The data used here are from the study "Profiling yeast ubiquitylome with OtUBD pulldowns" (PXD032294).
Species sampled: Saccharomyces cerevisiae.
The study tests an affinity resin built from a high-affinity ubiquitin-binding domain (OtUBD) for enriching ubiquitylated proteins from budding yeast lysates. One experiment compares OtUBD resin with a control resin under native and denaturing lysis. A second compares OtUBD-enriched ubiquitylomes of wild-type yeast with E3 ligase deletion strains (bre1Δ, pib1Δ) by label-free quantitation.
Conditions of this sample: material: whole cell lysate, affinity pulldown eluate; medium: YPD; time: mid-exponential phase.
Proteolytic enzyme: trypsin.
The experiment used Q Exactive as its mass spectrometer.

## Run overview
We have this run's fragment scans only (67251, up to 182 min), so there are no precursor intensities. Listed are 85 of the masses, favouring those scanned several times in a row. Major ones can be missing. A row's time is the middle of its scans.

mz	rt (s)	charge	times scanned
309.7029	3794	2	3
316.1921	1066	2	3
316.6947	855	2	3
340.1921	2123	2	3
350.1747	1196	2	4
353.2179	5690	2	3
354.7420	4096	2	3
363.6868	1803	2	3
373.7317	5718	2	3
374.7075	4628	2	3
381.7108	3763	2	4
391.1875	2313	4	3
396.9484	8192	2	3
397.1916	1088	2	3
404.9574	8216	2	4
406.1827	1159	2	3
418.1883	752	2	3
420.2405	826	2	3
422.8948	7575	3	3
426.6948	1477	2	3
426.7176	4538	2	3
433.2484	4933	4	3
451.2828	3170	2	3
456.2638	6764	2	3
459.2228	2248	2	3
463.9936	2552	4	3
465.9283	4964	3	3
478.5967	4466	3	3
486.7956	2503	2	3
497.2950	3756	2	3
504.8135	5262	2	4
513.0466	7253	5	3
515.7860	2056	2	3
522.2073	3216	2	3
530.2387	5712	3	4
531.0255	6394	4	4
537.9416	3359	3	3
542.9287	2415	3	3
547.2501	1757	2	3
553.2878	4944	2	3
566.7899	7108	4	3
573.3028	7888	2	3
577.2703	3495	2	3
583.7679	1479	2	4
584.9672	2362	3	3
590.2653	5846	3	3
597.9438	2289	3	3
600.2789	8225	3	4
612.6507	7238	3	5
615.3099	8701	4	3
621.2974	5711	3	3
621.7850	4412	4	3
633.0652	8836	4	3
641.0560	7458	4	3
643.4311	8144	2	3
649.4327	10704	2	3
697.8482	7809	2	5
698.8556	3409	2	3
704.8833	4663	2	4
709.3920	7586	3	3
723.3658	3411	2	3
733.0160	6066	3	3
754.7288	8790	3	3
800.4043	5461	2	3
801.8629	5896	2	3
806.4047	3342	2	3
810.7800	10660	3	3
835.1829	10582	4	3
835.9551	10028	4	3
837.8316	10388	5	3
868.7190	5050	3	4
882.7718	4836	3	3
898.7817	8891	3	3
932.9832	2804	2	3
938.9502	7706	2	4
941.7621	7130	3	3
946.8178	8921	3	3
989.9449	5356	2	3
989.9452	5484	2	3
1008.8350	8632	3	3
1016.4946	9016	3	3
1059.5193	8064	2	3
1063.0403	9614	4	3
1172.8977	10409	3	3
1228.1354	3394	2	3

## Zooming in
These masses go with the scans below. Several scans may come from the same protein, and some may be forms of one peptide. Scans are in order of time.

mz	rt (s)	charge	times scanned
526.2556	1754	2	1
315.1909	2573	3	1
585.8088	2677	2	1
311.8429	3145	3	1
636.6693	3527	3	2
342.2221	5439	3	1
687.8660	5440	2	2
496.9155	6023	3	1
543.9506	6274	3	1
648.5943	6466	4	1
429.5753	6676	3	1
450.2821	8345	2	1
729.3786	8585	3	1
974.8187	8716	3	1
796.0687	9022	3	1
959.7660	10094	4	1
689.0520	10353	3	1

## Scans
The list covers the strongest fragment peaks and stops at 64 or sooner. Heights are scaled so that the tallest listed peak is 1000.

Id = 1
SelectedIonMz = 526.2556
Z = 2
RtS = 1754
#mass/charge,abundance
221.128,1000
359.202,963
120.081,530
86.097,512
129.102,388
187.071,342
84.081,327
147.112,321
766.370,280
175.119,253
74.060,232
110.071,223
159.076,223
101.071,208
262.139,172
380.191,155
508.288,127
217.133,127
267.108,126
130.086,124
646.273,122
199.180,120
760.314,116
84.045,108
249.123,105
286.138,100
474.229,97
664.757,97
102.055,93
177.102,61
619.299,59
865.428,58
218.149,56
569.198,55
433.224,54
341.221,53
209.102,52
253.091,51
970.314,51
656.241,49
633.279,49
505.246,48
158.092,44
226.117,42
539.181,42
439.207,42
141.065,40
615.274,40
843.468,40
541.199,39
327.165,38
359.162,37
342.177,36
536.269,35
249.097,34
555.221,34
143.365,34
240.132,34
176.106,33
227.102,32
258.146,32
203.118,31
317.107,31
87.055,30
Putative peptide: GEVFNKDDK
ID confidence: 0.99
Explained peaks:
y1: 147.11
y2: 262.14
y5: 619.30
y6: 766.37
y7++: 433.22
b2: 187.07
b3: 286.14
y1-H2O: 129.10
y1-NH3: 130.09
a2: 159.08
a3: 258.15
imm. E-H2O: 84.05
imm. K-NH3: 84.08
imm. N: 87.06
imm. E: 102.06
imm. F: 120.08

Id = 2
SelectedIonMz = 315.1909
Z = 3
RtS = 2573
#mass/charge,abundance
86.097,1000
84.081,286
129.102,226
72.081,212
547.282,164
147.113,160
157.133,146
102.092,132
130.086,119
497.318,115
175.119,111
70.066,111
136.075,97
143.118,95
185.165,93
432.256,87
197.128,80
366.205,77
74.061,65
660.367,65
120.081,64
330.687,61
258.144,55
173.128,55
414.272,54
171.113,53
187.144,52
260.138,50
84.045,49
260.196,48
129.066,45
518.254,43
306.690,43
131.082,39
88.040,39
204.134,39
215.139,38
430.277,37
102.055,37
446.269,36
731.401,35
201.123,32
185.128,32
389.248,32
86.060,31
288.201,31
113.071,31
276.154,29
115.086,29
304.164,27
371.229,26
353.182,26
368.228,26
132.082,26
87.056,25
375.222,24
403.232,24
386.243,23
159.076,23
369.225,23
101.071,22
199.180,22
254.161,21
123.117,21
Putative peptide: LVALDKER
ID confidence: 0.99
Explained peaks:
y1: 175.12
y2: 304.16
y3: 432.26
y4: 547.28
y5: 660.37
y5++: 330.69
y6: 731.40
y6++: 366.21
a2: 185.17
imm. V: 72.08
imm. E-H2O: 84.05
imm. K-NH3: 84.08
imm. L/I: 86.10
imm. D: 88.04
imm. E: 102.06

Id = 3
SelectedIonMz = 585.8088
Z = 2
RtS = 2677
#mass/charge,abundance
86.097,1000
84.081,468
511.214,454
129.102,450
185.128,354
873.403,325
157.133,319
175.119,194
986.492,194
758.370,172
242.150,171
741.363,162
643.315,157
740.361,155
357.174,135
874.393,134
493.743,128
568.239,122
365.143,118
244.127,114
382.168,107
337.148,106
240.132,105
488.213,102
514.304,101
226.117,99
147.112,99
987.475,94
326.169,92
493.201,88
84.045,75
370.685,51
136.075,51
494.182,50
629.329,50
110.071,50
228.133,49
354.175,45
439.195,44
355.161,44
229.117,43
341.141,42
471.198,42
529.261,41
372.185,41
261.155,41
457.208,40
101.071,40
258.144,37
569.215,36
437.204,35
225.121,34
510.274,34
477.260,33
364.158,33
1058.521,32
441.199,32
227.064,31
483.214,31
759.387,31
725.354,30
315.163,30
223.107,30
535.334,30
Putative peptide: LALDEDNRPK
ID confidence: 0.99
Explained peaks:
y1: 147.11
y4: 514.30
y5: 629.33
y5++: 315.16
y6: 758.37
y7: 873.40
y7++: 437.20
y8: 986.49
y8++: 493.74
y9++: 529.26
b2: 185.13
y1-H2O: 129.10
y6-H2O: 740.36
y6-H2O++: 370.69
a2: 157.13
int. LD: 229.12
imm. E-H2O: 84.05
imm. K-NH3: 84.08
imm. L/I: 86.10

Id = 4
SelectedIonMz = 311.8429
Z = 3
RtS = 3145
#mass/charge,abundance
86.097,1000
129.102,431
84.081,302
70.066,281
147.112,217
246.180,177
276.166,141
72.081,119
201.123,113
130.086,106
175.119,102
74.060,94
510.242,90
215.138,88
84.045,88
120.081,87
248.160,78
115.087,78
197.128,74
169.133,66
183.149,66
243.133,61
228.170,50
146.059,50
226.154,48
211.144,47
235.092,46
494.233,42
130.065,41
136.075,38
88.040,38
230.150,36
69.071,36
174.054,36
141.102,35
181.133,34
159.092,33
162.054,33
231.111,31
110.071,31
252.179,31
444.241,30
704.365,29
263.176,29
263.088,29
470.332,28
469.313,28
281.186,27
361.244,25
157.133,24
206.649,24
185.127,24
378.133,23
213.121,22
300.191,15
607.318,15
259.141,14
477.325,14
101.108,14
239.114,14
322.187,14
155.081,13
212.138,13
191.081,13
Putative peptide: TKPLW(diox)TR
ID confidence: 0.75
Explained peaks:
y1: 175.12
y2: 276.17
y3: 494.23
y4: 607.32
y5: 704.37
b2: 230.15
y2-NH3: 259.14
b2-H2O: 212.14
b2-NH3: 213.12
a1: 74.06
imm. P: 70.07
imm. K-NH3: 84.08
imm. L/I: 86.10
imm. K: 101.11
imm. W: 159.09

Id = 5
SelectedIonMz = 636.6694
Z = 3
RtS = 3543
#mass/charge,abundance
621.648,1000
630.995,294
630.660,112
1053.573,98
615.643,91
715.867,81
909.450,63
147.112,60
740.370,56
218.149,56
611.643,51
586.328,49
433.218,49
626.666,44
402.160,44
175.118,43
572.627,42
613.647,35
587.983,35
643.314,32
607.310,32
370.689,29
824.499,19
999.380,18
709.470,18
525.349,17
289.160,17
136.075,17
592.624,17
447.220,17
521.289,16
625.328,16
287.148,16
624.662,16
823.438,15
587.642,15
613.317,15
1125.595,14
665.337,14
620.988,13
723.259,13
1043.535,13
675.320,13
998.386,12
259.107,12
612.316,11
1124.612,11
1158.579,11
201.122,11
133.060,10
Putative peptide: not identified

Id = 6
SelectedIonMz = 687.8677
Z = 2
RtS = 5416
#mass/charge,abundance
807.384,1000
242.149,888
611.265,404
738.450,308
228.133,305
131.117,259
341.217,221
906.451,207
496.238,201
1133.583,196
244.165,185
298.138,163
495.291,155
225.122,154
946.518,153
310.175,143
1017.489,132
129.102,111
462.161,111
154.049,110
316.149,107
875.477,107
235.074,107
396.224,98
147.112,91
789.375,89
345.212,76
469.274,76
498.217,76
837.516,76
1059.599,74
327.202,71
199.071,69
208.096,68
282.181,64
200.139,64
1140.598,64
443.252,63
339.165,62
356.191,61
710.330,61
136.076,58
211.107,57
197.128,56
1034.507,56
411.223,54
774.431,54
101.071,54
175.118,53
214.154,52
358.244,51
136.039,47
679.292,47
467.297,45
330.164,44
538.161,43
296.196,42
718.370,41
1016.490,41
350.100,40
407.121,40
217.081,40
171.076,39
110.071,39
Putative peptide: no confident match

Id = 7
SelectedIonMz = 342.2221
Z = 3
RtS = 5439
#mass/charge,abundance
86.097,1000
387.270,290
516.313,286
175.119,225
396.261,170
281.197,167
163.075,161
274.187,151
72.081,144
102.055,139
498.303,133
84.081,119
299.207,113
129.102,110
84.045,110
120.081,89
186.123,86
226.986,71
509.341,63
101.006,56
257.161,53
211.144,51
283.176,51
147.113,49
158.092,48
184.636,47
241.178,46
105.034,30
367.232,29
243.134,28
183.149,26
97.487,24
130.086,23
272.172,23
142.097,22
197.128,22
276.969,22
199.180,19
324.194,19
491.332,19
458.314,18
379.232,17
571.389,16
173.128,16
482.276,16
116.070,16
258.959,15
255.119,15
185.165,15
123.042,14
Putative peptide: GKLPIELVR
ID confidence: 0.99
Explained peaks:
y1: 175.12
y2: 274.19
y3: 387.27
y4: 516.31
b2: 186.12
b3: 299.21
b4: 396.26
b5: 509.34
y1-NH3: 158.09
y2-NH3: 257.16
y4-H2O: 498.30
b3-H2O: 281.20
b4-NH3: 379.23
b5-H2O: 491.33
b7-H2O++: 367.23
int. LP-CO: 183.15
int. LP: 211.14
int. IE: 243.13
imm. V: 72.08
imm. E-H2O: 84.05
imm. K-NH3: 84.08
imm. L/I: 86.10
imm. E: 102.06

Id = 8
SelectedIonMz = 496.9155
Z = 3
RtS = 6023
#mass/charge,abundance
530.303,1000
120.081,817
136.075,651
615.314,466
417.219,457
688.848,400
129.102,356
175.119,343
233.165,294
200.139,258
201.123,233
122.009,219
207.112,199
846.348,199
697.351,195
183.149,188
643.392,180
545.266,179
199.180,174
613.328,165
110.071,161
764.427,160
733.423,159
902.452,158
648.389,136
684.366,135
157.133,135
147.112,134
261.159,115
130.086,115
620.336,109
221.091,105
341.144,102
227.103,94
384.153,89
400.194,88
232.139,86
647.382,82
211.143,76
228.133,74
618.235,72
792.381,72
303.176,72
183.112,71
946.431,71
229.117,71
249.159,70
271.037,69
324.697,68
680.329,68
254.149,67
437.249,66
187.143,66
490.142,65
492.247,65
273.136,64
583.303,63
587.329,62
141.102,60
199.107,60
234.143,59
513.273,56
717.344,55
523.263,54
Putative peptide: DLKPENC(mmts)LLNQR
ID confidence: 0.99
Explained peaks:
y1: 175.12
y2: 303.18
y3: 417.22
y4: 530.30
y5: 643.39
y6: 792.38
b2: 229.12
b5: 583.30
b6: 697.35
b7: 846.35
y3-NH3: 400.19
y4-NH3: 513.27
b6-NH3: 680.33
a2: 201.12
int. PEN: 341.14
int. PENC(mmts): 490.14

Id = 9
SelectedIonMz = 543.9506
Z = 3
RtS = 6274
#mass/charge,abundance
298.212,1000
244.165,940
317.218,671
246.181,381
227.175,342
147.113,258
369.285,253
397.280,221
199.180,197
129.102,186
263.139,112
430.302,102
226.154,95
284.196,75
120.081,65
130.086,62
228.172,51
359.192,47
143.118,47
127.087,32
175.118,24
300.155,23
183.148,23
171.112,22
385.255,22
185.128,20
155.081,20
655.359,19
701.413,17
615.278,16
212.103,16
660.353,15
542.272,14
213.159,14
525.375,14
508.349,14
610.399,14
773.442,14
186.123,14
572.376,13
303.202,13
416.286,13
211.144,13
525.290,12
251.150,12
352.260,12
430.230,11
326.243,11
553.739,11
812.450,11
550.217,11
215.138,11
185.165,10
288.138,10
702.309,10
Putative peptide: NDKQELELDELVGK
ID confidence: 0.85
Explained peaks:
y1: 147.11
y3: 303.20
y4: 416.29
y6: 660.35
y7: 773.44
b5: 615.28
y1-H2O: 129.10
y1-NH3: 130.09
y2-H2O: 186.12

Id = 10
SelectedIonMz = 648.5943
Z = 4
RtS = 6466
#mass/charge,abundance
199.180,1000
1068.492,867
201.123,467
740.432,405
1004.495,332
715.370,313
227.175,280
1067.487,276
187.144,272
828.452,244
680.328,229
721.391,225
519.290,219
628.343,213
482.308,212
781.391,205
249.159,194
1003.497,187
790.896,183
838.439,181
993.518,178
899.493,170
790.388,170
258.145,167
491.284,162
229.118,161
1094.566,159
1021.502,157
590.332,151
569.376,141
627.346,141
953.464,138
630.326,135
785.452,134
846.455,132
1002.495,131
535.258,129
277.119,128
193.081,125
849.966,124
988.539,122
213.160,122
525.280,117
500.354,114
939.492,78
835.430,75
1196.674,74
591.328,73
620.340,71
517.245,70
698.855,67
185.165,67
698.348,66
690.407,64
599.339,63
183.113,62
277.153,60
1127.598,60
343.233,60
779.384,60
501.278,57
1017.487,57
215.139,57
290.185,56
Putative peptide: DREILLHNGPYSPSLALSHGLSSK
ID confidence: 0.90
Explained peaks:
y5: 491.28
y6: 628.34
y7: 715.37
y8: 828.45
y9: 899.49
y12: 1196.67
b5: 627.35
b6: 740.43
b12++: 698.35
b14++: 790.39
y12-NH3++: 590.33
b10-H2O: 1127.60
b14-H2O++: 781.39
b15-NH3++: 838.44
int. GLS: 258.15
b12++ M+1: 698.86
b14++ M+1: 790.90

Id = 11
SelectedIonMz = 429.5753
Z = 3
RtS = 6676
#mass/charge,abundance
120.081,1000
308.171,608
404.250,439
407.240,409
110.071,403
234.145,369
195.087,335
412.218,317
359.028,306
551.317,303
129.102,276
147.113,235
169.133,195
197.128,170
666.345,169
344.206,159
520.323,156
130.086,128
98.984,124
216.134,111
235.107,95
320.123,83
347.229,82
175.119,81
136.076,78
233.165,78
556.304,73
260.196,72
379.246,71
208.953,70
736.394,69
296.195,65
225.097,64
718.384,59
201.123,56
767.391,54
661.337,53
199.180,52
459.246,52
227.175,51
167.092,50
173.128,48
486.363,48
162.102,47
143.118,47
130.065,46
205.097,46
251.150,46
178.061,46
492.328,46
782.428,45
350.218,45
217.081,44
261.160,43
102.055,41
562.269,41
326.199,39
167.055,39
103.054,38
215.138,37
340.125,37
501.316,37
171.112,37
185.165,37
Putative peptide: GHLVLTDFGLSK
ID confidence: 0.99
Explained peaks:
y1: 147.11
y2: 234.15
y3: 347.23
y4: 404.25
y5: 551.32
y6: 666.35
y7: 767.39
b2: 195.09
b3: 308.17
b4: 407.24
b5: 520.32
b7: 736.39
y1-H2O: 129.10
y1-NH3: 130.09
y2-H2O: 216.13
b7-H2O: 718.38
a2: 167.09
a4: 379.25
a5: 492.33
int. GL-CO: 143.12
int. GL: 171.11
int. LS-CO: 173.13
int. LT-H2O: 197.13
int. LS: 201.12
int. FG: 205.10
int. LT: 215.14
int. TD: 217.08
int. HL: 251.15
int. DFG: 320.12
int. HLV: 350.22
imm. H: 110.07
imm. F: 120.08

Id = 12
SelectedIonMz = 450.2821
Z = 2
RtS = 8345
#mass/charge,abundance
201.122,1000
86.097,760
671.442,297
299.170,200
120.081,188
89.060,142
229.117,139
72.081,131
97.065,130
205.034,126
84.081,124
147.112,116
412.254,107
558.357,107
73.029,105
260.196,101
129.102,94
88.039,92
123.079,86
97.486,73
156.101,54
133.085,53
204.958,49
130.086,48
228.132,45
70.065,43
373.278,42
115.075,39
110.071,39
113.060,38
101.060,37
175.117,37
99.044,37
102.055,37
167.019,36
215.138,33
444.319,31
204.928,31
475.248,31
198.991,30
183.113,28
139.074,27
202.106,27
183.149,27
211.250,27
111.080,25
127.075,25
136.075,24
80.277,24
Putative peptide: DILNALLK
ID confidence: 0.99
Explained peaks:
y1: 147.11
y2: 260.20
y3: 373.28
y4: 444.32
y5: 558.36
y6: 671.44
b2: 229.12
y1-H2O: 129.10
y1-NH3: 130.09
a1: 88.04
a2: 201.12
int. LN: 228.13
int. LNA: 299.17
int. ILNA: 412.25
imm. K-NH3: 84.08
imm. L/I: 86.10

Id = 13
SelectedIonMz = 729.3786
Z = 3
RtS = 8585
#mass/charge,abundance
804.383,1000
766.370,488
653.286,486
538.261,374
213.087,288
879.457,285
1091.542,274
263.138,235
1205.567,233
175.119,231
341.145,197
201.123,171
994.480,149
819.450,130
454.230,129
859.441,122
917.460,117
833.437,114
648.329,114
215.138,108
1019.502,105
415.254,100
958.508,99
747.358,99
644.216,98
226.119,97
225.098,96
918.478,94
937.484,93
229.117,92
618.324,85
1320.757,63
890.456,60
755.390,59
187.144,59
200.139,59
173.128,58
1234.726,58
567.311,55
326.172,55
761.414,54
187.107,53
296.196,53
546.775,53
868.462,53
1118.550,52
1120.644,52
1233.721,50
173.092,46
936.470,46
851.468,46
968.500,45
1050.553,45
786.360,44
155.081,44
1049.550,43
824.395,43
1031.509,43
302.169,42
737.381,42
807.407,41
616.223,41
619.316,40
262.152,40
Putative peptide: LSITPQDIISSNIGENELSR
ID confidence: 0.99
Explained peaks:
y1: 175.12
y2: 262.15
y5: 618.32
y6: 747.36
y7: 804.38
y8: 917.46
y9: 1031.51
y10: 1118.55
y11: 1205.57
b2: 201.12
b4: 415.25
b7: 755.39
b8: 868.46
y7-H2O: 786.36
b3-H2O: 296.20
b7-H2O: 737.38
b8-NH3: 851.47
a2: 173.13
int. SIT: 302.17
int. PQD: 341.15
int. PQDI: 454.23
int. PQDII: 567.31

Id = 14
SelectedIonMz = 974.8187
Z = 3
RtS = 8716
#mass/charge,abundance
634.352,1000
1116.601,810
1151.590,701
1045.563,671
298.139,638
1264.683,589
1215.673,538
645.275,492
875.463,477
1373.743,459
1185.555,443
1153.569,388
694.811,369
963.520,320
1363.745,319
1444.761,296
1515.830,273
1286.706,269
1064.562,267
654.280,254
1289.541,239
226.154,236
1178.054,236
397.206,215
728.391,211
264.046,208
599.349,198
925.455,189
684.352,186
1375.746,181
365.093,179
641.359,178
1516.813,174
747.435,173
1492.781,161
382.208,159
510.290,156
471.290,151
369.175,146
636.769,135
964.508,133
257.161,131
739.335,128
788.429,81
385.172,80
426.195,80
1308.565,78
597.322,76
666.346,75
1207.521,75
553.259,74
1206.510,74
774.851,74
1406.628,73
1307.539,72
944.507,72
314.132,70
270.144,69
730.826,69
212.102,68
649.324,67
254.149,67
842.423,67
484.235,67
Putative peptide: no confident match

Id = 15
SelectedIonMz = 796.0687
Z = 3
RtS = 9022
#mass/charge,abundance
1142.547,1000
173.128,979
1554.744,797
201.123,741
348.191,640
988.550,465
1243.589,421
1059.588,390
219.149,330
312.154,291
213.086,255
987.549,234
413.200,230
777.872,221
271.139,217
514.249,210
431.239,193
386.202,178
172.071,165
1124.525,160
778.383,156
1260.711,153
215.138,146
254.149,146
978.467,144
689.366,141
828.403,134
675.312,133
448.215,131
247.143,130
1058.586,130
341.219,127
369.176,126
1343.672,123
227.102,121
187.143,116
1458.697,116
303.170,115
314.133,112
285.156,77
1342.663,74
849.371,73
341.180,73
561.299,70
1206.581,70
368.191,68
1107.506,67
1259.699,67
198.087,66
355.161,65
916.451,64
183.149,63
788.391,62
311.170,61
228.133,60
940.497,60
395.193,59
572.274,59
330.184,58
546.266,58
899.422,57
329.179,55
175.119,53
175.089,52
Putative peptide: SIFVGNITPDVTPEQIEDHFK
ID confidence: 0.99
Explained peaks:
y3: 431.24
y4: 546.27
y5: 675.31
y6: 788.39
y7: 916.45
y9: 1142.55
y10: 1243.59
y11: 1342.66
y13: 1554.74
y13++: 777.87
y14++: 828.40
b2: 201.12
b3: 348.19
y7-NH3: 899.42
y8-H2O++: 514.25
y9-H2O: 1124.53
b3-H2O: 330.18
a2: 173.13
int. GN: 172.07
int. IT-CO: 187.14
int. PD: 213.09
int. IT: 215.14
int. FV-CO: 219.15
int. PE: 227.10
int. NI: 228.13
int. FV: 247.14
int. VGN: 271.14
int. GNI: 285.16
int. NIT-H2O: 311.17
int. PDV: 312.15
int. TPD: 314.13
int. NIT: 329.18
int. PEQ: 355.16
int. GNIT: 386.20
int. TPDV: 413.20

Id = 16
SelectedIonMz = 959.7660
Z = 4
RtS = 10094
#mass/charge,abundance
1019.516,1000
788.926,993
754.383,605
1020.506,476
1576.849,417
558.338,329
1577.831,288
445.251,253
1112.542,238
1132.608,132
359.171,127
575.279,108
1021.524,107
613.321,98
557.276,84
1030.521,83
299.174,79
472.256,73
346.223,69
Putative peptide: ANERPSVPFNLTSFALTLNALPPHLIPYLAPTDSR isolated at M+3
ID confidence: 0.55
Could also be: ANERPSVPFNLTSFALTLN(deam)ALPPHLIPYLAPTDSR isolated at M+2 (0.05)
The 1 Da shift has two readings: isotope or deamidation.
Explained peaks under the best match:
y5: 575.28
y9: 1019.52
y10: 1132.61
y14: 1576.85
y14++: 788.93
b7: 754.38
b10: 1112.54
b11++: 613.32
y3-H2O: 359.17
y5-H2O: 557.28
int. LNA: 299.17
int. PFNL: 472.26
int. PPHLI: 558.34

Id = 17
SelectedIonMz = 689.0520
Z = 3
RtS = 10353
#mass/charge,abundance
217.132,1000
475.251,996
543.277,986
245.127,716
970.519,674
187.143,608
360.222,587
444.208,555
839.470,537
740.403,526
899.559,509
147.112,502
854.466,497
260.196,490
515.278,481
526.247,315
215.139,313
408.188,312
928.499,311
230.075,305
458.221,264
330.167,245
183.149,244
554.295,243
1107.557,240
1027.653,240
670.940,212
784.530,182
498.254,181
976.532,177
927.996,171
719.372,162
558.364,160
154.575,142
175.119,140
Relative to scan 12, the neutral mass is about 1165.58 Da heavier. Shared peaks include scan 12's y1, y2 and y5.
Putative peptide: IPFYLSEGMKDILNALLK
ID confidence: 0.99
Explained peaks:
y1: 147.11
y2: 260.20
y3++: 187.14
y5: 558.36
y7: 784.53
y8: 899.56
y9: 1027.65
y15++: 854.47
y16++: 928.00
y17++: 976.53
a2: 183.15
int. LSE: 330.17
int. PFY: 408.19
y16++ M+1: 928.50

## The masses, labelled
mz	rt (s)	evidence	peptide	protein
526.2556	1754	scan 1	GEVFNKDDK	SWH1
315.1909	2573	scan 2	LVALDKER	SWH1
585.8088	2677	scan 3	LALDEDNRPK	SWH1
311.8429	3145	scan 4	TKPLW(diox)TR (uncertain)	HSC82 (or a close relative), if the peptide is right
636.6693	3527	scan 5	unlabelled	-
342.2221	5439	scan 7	GKLPIELVR	SWH1
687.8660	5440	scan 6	unlabelled	-
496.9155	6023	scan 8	DLKPENC(mmts)LLNQR	YPK3
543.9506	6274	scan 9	NDKQELELDELVGK	SGN1
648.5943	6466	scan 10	DREILLHNGPYSPSLALSHGLSSK	SWH1
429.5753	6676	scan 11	GHLVLTDFGLSK	YPK3
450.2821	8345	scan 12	DILNALLK	YPK3
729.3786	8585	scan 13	LSITPQDIISSNIGENELSR	YPK3
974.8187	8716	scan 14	unlabelled	-
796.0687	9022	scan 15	SIFVGNITPDVTPEQIEDHFK	SGN1
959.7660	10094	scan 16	ANERPSVPFNLTSFALTLNALPPHLIPYLAPTDSR isolated at M+3 (uncertain)	SWH1, if the peptide is right
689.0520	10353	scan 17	IPFYLSEGMKDILNALLK	YPK3

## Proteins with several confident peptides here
- Scans 1, 2, 3, 7 and 10: 5 peptides of Oxysterol-binding protein homolog 1 (SWH1, P35845). These scans cover residues 230-238, 383-406, 646-653, 788-797 and 1013-1021 of its 1188 residues. Scan 16 may belong here too.
- Scans 8, 11, 12, 13 and 17: 5 peptides of Serine/threonine-protein kinase YPK3 (YPK3, P38070). These scans cover residues 104-123, 277-300 and 383-400 of its 525 residues.
- Scans 9 and 15: 2 peptides of RNA-binding protein SGN1 (SGN1, P40561). These scans cover residues 23-36 and 65-85 of its 250 residues.